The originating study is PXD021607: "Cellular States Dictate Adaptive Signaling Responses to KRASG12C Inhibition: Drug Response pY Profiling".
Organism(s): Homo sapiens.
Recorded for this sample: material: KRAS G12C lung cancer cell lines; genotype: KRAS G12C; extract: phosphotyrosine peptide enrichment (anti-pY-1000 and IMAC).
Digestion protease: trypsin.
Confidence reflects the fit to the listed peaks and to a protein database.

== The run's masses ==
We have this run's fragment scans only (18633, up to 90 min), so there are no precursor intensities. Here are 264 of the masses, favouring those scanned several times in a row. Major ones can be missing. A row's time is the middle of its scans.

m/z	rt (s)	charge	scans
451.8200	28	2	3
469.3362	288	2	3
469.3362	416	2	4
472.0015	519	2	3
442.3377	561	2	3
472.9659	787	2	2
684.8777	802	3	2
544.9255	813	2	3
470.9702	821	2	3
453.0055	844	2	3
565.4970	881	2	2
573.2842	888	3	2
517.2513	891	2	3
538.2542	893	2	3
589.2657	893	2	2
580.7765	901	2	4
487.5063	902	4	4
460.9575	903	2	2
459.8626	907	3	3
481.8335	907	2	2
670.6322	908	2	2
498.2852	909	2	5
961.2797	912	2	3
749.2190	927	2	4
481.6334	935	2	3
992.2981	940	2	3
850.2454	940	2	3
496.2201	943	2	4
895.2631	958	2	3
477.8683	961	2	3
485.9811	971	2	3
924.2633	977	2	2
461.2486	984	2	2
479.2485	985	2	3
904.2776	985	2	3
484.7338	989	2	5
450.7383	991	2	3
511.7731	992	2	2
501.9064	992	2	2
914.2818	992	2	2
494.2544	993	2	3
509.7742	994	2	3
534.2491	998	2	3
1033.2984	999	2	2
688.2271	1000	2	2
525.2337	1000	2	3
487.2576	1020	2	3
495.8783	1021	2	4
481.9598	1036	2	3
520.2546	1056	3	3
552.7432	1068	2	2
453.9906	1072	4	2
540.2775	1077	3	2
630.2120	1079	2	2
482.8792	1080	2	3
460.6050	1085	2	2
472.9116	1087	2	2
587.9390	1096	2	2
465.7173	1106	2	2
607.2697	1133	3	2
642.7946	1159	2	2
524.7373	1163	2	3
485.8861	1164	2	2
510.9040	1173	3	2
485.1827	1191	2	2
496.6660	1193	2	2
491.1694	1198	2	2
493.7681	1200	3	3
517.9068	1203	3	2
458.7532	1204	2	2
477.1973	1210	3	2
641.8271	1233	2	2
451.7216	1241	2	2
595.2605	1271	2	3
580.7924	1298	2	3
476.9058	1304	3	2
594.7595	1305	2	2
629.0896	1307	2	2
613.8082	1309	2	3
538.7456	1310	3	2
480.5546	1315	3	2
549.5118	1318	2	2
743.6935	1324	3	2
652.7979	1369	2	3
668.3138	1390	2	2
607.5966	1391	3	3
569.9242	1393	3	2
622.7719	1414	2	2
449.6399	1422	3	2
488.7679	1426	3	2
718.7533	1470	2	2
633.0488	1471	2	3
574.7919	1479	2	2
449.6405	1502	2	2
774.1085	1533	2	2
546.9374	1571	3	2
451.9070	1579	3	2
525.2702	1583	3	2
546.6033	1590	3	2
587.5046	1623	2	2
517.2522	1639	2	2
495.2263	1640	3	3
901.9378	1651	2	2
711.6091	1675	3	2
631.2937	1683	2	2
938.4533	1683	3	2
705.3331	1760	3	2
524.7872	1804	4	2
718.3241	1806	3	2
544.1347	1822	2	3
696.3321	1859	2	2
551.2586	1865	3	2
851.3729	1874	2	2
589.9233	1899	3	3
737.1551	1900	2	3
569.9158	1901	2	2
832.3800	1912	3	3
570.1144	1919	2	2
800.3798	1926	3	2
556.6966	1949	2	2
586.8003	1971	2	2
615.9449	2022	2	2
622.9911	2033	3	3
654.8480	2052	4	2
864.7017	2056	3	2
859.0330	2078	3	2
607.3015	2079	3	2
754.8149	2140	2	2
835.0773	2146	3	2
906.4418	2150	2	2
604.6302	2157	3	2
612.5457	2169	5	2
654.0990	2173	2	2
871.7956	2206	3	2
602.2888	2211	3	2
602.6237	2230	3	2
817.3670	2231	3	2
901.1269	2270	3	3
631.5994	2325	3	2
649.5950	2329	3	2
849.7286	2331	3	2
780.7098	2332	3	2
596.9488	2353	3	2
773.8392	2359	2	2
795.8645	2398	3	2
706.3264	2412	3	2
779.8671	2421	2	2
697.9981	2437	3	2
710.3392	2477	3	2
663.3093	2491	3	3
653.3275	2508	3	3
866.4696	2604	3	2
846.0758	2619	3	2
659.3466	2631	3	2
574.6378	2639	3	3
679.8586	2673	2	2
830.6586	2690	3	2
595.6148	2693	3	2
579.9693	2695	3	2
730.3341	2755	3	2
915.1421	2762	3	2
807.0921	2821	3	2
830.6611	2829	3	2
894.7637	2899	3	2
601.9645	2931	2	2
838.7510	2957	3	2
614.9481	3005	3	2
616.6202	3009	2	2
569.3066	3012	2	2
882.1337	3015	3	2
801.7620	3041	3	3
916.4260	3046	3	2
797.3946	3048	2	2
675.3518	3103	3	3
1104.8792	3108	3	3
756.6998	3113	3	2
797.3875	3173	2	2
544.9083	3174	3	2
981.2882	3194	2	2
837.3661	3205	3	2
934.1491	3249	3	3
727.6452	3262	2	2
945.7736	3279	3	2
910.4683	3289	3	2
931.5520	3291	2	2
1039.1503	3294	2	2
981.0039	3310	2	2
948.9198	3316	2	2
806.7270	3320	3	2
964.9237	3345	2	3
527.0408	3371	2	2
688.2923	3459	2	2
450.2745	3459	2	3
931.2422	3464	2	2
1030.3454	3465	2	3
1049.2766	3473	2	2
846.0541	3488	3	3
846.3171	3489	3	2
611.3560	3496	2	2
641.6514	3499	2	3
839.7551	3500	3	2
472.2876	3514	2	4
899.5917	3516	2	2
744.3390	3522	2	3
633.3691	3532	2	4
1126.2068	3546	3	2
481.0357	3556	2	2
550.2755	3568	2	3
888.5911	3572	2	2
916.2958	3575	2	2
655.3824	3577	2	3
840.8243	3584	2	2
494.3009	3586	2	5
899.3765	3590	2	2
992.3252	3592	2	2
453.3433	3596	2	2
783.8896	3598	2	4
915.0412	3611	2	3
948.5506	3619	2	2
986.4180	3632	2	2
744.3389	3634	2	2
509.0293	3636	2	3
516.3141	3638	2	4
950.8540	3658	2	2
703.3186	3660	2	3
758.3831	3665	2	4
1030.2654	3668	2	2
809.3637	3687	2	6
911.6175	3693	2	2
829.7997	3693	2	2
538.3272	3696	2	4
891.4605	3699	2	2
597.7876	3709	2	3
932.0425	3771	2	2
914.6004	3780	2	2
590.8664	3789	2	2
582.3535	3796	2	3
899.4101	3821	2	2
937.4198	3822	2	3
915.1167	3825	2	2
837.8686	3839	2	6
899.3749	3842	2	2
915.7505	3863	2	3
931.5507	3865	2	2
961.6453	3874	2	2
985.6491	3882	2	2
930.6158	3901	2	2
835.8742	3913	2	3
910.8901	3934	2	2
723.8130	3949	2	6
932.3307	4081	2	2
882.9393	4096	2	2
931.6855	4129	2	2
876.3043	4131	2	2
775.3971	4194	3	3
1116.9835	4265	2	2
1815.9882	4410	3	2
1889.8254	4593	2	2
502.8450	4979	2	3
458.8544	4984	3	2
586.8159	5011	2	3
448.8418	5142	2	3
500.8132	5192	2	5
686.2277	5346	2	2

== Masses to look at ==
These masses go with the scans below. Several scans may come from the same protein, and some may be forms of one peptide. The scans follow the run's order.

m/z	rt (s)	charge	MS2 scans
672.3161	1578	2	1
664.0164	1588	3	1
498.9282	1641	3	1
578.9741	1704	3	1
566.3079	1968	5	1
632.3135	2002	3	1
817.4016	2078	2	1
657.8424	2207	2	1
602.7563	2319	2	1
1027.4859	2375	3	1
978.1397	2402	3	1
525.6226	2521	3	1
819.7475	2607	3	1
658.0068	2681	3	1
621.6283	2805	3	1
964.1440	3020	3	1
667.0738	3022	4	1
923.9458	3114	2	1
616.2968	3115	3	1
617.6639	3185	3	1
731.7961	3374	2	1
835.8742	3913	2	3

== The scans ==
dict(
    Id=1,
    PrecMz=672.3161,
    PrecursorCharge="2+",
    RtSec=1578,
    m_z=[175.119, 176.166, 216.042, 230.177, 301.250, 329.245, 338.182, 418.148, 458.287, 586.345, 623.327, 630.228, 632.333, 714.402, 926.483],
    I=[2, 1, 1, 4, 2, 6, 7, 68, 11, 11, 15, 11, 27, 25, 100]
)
First choice: [TMT6plex]-VEQQPDY[Phospho]R
Est. probability: 99%
Identified fragments:
b6: 926.483
y2: 418.148
b4: 714.402
p-H3PO4^2: 623.327
y4: 630.228
b2: 458.287
b3: 586.345
b1: 329.245
y1: 175.119
a1: 301.250
imm Y(ph): 216.042

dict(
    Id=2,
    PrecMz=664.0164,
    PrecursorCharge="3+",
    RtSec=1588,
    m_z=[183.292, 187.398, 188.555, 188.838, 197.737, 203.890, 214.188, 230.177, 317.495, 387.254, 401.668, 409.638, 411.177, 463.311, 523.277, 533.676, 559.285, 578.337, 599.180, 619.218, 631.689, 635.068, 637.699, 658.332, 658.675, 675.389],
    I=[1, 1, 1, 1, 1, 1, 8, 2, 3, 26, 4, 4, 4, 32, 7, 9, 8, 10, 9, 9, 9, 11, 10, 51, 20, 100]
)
First choice: [TMT6plex]-K[TMT6plex]ADGY[Phospho]NQPDSK[TMT6plex]
Est. probability: 90%
Identified fragments:
y4: 675.389
b7^2: 658.332
y2: 463.311
b3^2: 387.254
y3: 578.337

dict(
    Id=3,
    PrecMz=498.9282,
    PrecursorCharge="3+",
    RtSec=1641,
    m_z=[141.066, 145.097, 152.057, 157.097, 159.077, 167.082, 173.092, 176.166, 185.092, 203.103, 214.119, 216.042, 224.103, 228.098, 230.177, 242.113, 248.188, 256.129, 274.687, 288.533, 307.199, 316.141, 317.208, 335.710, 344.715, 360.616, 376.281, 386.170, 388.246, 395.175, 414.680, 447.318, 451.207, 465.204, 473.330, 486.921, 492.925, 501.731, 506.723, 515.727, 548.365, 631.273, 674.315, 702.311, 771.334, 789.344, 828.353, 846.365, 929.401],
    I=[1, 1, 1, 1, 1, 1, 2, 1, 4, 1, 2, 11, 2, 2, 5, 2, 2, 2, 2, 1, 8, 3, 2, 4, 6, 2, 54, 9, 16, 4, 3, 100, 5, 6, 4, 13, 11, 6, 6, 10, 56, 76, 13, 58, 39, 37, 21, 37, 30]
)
First choice: [TMT6plex]-SAY[Phospho]ASGTTAK[TMT6plex]
Est. probability: 99%
Identified fragments:
y2: 447.318
b3: 631.273
b4: 702.311
y3: 548.365
y1: 376.281
b5-H2O: 771.334
b5: 789.344
b6: 846.365
b7-H2O: 929.401
b6-H2O: 828.353
b2: 388.246
a4: 674.315
p-H2O^3: 492.925
imm Y(ph): 216.042
y5-H2O^2: 344.715
int TT-H2O: 185.092
b1: 317.208
int TA: 173.092
y3^2: 274.687
int AS: 159.077
int AS-H2O: 141.066
int TT: 203.103
int TA-CO: 145.097

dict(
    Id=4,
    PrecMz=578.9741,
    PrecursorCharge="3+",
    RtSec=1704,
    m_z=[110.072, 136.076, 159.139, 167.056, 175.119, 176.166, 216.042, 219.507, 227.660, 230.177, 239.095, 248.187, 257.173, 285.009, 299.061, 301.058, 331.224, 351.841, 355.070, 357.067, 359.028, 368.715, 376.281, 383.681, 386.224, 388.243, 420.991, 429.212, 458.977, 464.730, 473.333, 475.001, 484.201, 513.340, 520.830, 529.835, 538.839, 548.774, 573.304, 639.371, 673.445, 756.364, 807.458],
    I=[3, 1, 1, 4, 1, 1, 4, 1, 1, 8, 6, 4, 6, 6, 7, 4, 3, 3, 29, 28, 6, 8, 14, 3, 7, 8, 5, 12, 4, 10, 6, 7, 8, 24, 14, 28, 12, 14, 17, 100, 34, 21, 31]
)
First choice: [TMT6plex]-TGPPGPAATY[Phospho]HK[TMT6plex]
Est. probability: 98%
Identified fragments:
b5: 639.371
b7: 807.458
y2: 513.340
y3: 756.364
p-NH3^3: 573.304
y1: 376.281
y7^2: 548.774
y4^2: 429.212
y5^2: 464.730
b2: 388.243
y2^2: 257.173
imm Y(ph): 216.042
imm H: 110.072
b1: 331.224
imm Y: 136.076

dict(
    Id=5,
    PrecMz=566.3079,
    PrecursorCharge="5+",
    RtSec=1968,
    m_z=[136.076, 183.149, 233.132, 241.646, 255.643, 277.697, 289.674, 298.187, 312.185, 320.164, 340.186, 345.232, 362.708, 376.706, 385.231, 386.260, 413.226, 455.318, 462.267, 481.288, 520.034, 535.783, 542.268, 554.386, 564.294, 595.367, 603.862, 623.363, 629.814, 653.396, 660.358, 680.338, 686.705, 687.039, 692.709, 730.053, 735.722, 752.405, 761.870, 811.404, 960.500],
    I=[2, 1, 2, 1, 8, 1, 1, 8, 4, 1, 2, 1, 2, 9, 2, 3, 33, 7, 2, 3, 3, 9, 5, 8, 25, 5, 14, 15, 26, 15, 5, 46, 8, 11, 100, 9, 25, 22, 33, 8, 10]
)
First choice: [TMT6plex]-QLAAMLGLT[Phospho]DAQVK[TMT6plex]VWFQNR
Est. probability: 25%
Other candidates: [TMT6plex]-PSYDTETDPSEGLM[Oxidation]NVLK[TMT6plex]K[TMT6plex] - 20%
Identified fragments under the best match:
y4: 564.294
y8^2: 653.396
y7^2: 603.862
b4-H2O: 595.367

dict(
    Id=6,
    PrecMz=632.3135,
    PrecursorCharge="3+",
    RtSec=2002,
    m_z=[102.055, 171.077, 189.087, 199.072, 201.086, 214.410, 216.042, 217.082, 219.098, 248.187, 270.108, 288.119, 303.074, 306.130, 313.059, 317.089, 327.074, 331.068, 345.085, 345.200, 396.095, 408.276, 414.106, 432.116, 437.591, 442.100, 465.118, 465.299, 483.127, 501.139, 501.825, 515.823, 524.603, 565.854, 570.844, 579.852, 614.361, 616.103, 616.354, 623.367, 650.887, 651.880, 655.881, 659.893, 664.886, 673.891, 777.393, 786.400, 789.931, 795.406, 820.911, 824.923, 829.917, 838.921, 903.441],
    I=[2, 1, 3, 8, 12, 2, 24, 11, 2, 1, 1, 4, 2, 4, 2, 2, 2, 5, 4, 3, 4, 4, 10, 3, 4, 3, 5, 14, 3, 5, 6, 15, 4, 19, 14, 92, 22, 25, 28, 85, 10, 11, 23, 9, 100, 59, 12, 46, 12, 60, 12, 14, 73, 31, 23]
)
First choice: [TMT6plex]-DK[TMT6plex]LNTQSTY[Phospho]SEA
Est. probability: 85%
Other candidates: [TMT6plex]-DK[TMT6plex]LNTQS[Phospho]TYSEA - 10%
Identified fragments under the best match:
b8-H2O^2: 664.886
b6^2: 579.852
b7^2: 623.367
b10-H2O^2: 829.917
b9^2: 795.406
b8^2: 673.891
b9-H2O^2: 786.400
b10^2: 838.921
imm Y(ph): 216.042
b11^2: 903.441
b7-H2O^2: 614.361
b5^2: 515.823
b6-H2O^2: 570.844
b4^2: 465.299
y2-H2O: 201.086
int SE: 217.082
int STY[Phospho]-H2O: 414.106
int SE-H2O: 199.072
int Y[Phospho]S: 331.068
y3-H2O: 288.119
int TY[Phospho]: 345.085
b3^2: 408.276
y3: 306.130
int ST: 189.087
b1: 345.200
int STY[Phospho]: 432.116
int Y[Phospho]S-H2O: 313.059
imm E: 102.055
int TY[Phospho]-H2O: 327.074
y2: 219.098
int Y[Phospho]S-CO: 303.074
int TY[Phospho]-CO: 317.089
int ST-H2O: 171.077

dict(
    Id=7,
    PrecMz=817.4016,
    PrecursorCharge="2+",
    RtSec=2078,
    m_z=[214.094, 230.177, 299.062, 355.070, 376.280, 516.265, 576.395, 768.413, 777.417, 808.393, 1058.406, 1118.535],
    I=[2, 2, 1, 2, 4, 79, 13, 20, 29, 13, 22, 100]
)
First choice: [TMT6plex]-GGGDPY[Phospho]SDLSK[TMT6plex]
Est. probability: 90%
Identified fragments:
y7: 1118.535
b4: 516.265
b8: 1058.406
p-H3PO4^2: 768.413
y3: 576.395
p-H2O^2: 808.393
y1: 376.280

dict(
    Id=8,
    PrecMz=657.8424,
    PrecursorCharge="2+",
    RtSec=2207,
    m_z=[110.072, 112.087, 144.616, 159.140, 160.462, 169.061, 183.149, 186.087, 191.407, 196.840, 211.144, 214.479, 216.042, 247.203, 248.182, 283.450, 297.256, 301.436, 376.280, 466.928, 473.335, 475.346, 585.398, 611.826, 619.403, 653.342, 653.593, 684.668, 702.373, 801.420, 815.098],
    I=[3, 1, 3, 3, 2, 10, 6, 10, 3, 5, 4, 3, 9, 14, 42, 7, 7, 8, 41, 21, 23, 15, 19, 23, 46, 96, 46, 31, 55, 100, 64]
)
First choice: none found

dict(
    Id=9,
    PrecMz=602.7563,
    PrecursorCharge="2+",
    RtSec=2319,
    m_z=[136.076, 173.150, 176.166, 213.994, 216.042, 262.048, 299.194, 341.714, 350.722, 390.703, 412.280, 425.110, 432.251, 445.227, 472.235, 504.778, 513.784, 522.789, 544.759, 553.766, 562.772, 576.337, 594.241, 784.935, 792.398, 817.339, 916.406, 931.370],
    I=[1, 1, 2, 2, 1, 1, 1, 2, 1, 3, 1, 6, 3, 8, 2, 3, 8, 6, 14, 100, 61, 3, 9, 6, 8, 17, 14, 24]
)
First choice: no peptide assigned

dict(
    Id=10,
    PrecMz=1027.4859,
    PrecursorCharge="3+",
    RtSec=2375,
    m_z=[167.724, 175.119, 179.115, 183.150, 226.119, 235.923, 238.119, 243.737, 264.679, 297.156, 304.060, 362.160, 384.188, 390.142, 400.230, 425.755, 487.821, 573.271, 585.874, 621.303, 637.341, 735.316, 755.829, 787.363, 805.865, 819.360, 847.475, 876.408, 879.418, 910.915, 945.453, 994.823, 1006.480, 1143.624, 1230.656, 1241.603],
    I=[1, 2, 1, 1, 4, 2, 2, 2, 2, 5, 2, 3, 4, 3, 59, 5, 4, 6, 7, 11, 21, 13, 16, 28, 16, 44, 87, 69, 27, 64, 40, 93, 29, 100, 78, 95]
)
First choice: [TMT6plex]-M[Oxidation]K[TMT6plex]DC[Carbamidomethyl]EY[Phospho]QQISPGAAPLPAS[Phospho]PGAR as its M+2 isotope
Est. probability: 90%
Identified fragments:
y13-H3PO4: 1143.624
y13: 1241.603
y9-H3PO4: 847.475
y14-H3PO4: 1230.656
y4: 400.230
b8^2: 819.360
y9: 945.453
y7-H3PO4: 637.341
y7: 735.316
y13^2: 621.303
int PGAA: 297.156
int PGA: 226.119
y1: 175.119

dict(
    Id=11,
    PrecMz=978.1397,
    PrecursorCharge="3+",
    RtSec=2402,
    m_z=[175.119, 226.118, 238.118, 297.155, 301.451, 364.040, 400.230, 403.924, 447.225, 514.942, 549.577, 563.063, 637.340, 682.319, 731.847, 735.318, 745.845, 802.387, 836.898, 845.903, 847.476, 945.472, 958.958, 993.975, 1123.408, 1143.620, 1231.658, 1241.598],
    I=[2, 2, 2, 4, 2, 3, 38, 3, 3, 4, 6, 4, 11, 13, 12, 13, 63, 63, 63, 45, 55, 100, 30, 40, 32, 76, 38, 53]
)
First choice: [TMT6plex]-K[TMT6plex]DC[Carbamidomethyl]EY[Phospho]QQISPGAAPLPAS[Phospho]PGAR as its M+1 isotope
Est. probability: 90%
Identified fragments:
y9: 945.472
y13-H3PO4: 1143.620
b9-H2O^2: 836.898
b8^2: 802.387
b7^2: 745.845
y9-H3PO4: 847.476
y13: 1241.598
b9^2: 845.903
b13^2: 993.975
y4: 400.230
y7: 735.318
y7-H3PO4: 637.340
int PGAA: 297.155
int PGA: 226.118
y1: 175.119

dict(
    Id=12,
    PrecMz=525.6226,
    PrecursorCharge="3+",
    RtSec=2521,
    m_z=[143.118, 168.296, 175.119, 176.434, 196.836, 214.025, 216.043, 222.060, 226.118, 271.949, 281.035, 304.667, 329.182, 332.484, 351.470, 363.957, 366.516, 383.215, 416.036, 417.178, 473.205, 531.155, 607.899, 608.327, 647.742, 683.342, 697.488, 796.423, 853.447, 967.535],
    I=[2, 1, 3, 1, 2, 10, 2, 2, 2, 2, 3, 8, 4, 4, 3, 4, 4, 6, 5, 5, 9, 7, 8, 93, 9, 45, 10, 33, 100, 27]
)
First choice: [TMT6plex]-Y[Phospho]PILGIPQAHR as its M+1 isotope
Est. probability: 99%
Identified fragments:
b5: 853.447
y5: 608.327
b3: 683.342
b4: 796.423
b1: 473.205
y5^2: 304.667
y3: 383.215
y1: 175.119
int PQ: 226.118
imm Y(ph): 216.043

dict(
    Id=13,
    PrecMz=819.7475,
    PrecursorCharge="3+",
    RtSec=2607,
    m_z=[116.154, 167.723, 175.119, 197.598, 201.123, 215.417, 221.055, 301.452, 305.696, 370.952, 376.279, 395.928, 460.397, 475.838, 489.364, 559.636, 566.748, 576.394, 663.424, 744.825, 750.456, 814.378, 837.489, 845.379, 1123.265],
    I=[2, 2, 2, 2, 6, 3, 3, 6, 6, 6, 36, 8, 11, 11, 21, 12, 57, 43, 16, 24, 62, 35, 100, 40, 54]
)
First choice: [TMT6plex]-RTESAY[Phospho]DWTSLSSSSIK[TMT6plex] as its M+1 isotope
Est. probability: 85%
Identified fragments:
y6: 837.489
y5: 750.456
b7^2: 566.748
y3: 576.394
b12-NH3^2: 845.379
y1: 376.279
b10-H2O^2: 744.825
y2: 489.364
y4: 663.424
int SL: 201.123

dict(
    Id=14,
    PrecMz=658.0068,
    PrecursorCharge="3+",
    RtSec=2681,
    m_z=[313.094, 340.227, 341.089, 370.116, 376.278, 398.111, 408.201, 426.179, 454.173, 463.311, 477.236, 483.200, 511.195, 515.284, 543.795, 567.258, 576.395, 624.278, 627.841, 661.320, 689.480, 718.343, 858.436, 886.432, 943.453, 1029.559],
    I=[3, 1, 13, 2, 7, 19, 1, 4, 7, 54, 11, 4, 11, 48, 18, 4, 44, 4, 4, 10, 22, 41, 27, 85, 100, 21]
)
First choice: none found

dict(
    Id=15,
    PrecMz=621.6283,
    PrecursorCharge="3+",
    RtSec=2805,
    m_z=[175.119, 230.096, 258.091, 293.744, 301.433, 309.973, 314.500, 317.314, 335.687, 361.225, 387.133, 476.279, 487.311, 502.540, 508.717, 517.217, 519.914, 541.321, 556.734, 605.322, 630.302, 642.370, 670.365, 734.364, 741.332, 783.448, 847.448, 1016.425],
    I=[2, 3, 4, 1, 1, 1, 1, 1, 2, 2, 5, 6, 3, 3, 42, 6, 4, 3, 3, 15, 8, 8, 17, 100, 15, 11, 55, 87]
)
First choice: [TMT6plex]-VM[Oxidation]EEIPC[Carbamidomethyl]EIY[Phospho]VR
Est. probability: 99%
Identified fragments:
b4: 734.364
y7: 1016.425
b5: 847.448
y7^2: 508.717
b4-CH4SO: 670.365
y5-H2O: 741.332
b3: 605.322
b5-CH4SO: 783.448
y4: 630.302
b2: 476.279
y3: 517.217
int PC[Carbamidomethyl]E: 387.133
int PC[Carbamidomethyl]: 258.091
b3-CH4SO: 541.321
int PC[Carbamidomethyl]-CO: 230.096
y1: 175.119

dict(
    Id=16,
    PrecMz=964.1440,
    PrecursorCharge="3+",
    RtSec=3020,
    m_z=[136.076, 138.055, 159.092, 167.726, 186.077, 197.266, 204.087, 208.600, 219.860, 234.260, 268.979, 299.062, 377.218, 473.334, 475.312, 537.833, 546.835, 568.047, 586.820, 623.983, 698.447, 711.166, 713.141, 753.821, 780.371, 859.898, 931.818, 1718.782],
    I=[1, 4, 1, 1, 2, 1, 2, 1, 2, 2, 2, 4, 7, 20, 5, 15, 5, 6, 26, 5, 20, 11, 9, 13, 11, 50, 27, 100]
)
First choice: [TMT6plex]-MESMNRPY[Phospho]TSLVPPLS[Phospho]PQPK[TMT6plex]
Est. probability: 55%
Identified fragments:
b12: 1718.782
b12^2: 859.898
y8^2: 586.820
y4: 698.447
y2: 473.334
y8-H3PO4^2: 537.833
b10^2: 753.821
imm Y: 136.076

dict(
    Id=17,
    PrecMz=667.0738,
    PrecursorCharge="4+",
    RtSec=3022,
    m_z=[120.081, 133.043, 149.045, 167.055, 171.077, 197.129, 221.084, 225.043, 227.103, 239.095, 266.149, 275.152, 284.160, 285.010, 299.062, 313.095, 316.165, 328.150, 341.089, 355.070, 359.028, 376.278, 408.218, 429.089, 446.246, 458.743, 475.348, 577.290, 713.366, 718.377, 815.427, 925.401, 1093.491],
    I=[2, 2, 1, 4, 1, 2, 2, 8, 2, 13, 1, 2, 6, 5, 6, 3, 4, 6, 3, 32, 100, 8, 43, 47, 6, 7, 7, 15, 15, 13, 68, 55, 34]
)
First choice: [TMT6plex]-ESMC[Carbamidomethyl]STPAFPVSPETPY[Phospho]VK[TMT6plex]
Est. probability: 99%
Identified fragments:
y4: 815.427
b6: 925.401
y4^2: 408.218
b8: 1093.491
y10^2: 713.366
b3: 577.290
y3: 718.377
y1: 376.278
y2: 475.348
y5^2: 458.743
int PVS: 284.160
b2: 446.246
int PET: 328.150
int PAF: 316.165
int PY[Phospho]: 341.089
int PY[Phospho]-CO: 313.095
int PE: 227.103
imm F: 120.081
int PV: 197.129
imm C(cam): 133.043
int PVS-H2O: 266.149

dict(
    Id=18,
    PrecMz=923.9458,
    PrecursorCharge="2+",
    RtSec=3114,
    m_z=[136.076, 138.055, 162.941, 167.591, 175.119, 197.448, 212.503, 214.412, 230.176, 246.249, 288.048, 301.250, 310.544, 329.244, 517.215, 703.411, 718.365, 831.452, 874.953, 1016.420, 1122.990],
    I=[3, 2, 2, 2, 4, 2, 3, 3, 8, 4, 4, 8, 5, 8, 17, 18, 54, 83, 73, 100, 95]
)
Against scan 15, this peptide measures about 15.99 Da lighter. The peaks in common include that scan's y1, y3 and y7. Moved by the same mass: that scan's b4 to 718.365, b5 to 831.452.
First choice: [TMT6plex]-VMEEIPC[Carbamidomethyl]EIY[Phospho]VR
Est. probability: 90%
Identified fragments:
y7: 1016.420
b5: 831.452
p-H3PO4^2: 874.953
b4: 718.365
y3: 517.215
b1: 329.244
y1: 175.119
imm Y: 136.076

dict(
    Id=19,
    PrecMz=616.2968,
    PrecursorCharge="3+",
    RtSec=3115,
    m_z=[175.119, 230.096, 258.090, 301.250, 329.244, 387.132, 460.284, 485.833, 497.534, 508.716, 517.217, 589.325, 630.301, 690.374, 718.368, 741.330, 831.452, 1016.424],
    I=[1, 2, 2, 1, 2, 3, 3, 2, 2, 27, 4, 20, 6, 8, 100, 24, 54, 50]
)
The same neutral mass as scan 18, in a different charge state and at about the same time. The peaks in common include scan 18's b1, b4, b5, y1, y3 and y7.
First choice: [TMT6plex]-VMEEIPC[Carbamidomethyl]EIY[Phospho]VR
Est. probability: 99%
Identified fragments:
b4: 718.368
b5: 831.452
y7: 1016.424
y7^2: 508.716
y5-H2O: 741.330
b3: 589.325
a4: 690.374
y4: 630.301
y3: 517.217
b2: 460.284
int PC[Carbamidomethyl]E: 387.132
int PC[Carbamidomethyl]-CO: 230.096
b1: 329.244
int PC[Carbamidomethyl]: 258.090
y1: 175.119

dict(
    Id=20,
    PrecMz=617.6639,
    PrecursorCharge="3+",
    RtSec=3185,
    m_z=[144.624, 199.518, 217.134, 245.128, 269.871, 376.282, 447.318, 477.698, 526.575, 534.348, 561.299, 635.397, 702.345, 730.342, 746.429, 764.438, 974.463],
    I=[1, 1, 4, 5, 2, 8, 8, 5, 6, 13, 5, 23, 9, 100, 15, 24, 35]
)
First choice: [TMT6plex]-SY[Phospho]GIPFIETSAK[TMT6plex]
Est. probability: 99%
Identified fragments:
b4: 730.342
b6: 974.463
y5: 764.438
y4: 635.397
y5-H2O: 746.429
y3: 534.348
a4: 702.345
y1: 376.282
y2: 447.318
int PF: 245.128
int PF-CO: 217.134

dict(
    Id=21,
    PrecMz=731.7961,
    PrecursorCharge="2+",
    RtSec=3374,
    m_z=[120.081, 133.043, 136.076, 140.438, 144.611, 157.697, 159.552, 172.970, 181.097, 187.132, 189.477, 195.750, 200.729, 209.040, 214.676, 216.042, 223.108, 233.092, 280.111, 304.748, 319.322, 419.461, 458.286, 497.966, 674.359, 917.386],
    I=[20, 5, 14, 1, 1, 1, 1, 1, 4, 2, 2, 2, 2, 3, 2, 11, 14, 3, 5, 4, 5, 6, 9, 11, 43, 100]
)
First choice: [TMT6plex]-LDSEY[Phospho]YC[Carbamidomethyl]FG
Est. probability: 90%
Identified fragments:
b5: 917.386
b4: 674.359
imm F: 120.081
imm Y: 136.076
y2: 223.108
imm Y(ph): 216.042
b2: 458.286
imm C(cam): 133.043

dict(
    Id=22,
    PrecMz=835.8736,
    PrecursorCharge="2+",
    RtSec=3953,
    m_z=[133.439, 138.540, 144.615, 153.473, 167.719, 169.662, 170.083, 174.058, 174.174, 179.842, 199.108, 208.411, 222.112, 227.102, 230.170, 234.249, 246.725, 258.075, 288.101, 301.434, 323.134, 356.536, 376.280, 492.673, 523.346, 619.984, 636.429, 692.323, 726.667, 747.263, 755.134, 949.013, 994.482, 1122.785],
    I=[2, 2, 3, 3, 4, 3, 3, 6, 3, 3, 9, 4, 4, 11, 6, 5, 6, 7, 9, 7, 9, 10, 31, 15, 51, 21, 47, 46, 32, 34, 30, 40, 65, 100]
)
First choice: [Acetyl]-MNPEYDY[Phospho]LFK[TMT6plex]
Est. probability: 95%
Identified fragments:
y5: 994.482
y2: 523.346
y3: 636.429
y8^2: 692.323
y1: 376.280
int PE: 227.102
b2: 288.101
int PE-CO: 199.108
b1: 174.058
tag ion: 230.170

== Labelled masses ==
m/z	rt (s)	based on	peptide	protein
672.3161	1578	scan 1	[TMT6plex]-VEQQPDY[Phospho]R	AFDN
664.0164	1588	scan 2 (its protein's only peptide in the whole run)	[TMT6plex]-K[TMT6plex]ADGY[Phospho]NQPDSK[TMT6plex]	HNRNPR (or a close relative) (rests on one peptide)
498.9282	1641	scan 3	[TMT6plex]-SAY[Phospho]ASGTTAK[TMT6plex]	AFDN
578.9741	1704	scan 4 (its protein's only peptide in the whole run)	[TMT6plex]-TGPPGPAATY[Phospho]HK[TMT6plex]	FZD5 (rests on one peptide)
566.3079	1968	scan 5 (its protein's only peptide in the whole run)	[TMT6plex]-QLAAMLGLT[Phospho]DAQVK[TMT6plex]VWFQNR (only a guess)	HLX, if the peptide is right (rests on one peptide)
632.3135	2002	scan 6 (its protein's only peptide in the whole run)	[TMT6plex]-DK[TMT6plex]LNTQSTY[Phospho]SEA (site uncertain)	NRP1 (rests on one peptide)
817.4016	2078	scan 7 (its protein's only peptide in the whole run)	[TMT6plex]-GGGDPY[Phospho]SDLSK[TMT6plex]	CNNM3 (rests on one peptide)
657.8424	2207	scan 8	unlabelled	-
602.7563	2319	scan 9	unlabelled	-
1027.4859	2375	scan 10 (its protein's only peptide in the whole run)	[TMT6plex]-M[Oxidation]K[TMT6plex]DC[Carbamidomethyl]EY[Phospho]QQISPGAAPLPAS[Phospho]PGAR as its M+2 isotope	ZDHHC18 (rests on one peptide)
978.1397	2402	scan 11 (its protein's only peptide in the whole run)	[TMT6plex]-K[TMT6plex]DC[Carbamidomethyl]EY[Phospho]QQISPGAAPLPAS[Phospho]PGAR as its M+1 isotope	ZDHHC18 (rests on one peptide)
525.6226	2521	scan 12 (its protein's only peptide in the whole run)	[TMT6plex]-Y[Phospho]PILGIPQAHR as its M+1 isotope	MISP (rests on one peptide)
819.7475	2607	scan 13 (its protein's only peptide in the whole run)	[TMT6plex]-RTESAY[Phospho]DWTSLSSSSIK[TMT6plex] as its M+1 isotope	RAPH1 (rests on one peptide)
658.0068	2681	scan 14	unlabelled	-
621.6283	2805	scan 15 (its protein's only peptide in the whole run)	[TMT6plex]-VM[Oxidation]EEIPC[Carbamidomethyl]EIY[Phospho]VR	NETO2 (rests on one peptide)
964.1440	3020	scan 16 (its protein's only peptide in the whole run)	[TMT6plex]-MESMNRPY[Phospho]TSLVPPLS[Phospho]PQPK[TMT6plex] (uncertain)	RAPH1, if the peptide is right (rests on one peptide)
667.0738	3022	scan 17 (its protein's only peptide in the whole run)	[TMT6plex]-ESMC[Carbamidomethyl]STPAFPVSPETPY[Phospho]VK[TMT6plex]	TNS3 (rests on one peptide)
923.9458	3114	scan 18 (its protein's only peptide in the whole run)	[TMT6plex]-VMEEIPC[Carbamidomethyl]EIY[Phospho]VR	NETO2 (rests on one peptide)
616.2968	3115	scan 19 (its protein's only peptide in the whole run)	[TMT6plex]-VMEEIPC[Carbamidomethyl]EIY[Phospho]VR	NETO2 (rests on one peptide)
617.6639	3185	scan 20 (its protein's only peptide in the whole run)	[TMT6plex]-SY[Phospho]GIPFIETSAK[TMT6plex]	KRAS (or a close relative) (rests on one peptide)
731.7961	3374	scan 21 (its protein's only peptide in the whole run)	[TMT6plex]-LDSEY[Phospho]YC[Carbamidomethyl]FG	LURAP1L (rests on one peptide)
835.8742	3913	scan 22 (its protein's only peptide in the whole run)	[Acetyl]-MNPEYDY[Phospho]LFK[TMT6plex]	RAB1A (or a close relative) (rests on one peptide)

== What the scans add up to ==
- Scans 1 and 3: 2 peptides of Afadin (AFDN, P55196). These scans cover residues 578-585 and 1187-1196 of its 1824 residues.
- Scans 10 and 11: 2 peptides of Palmitoyltransferase ZDHHC18 (ZDHHC18, Q9NUE0). These scans cover residues 1-23 of its 388 residues.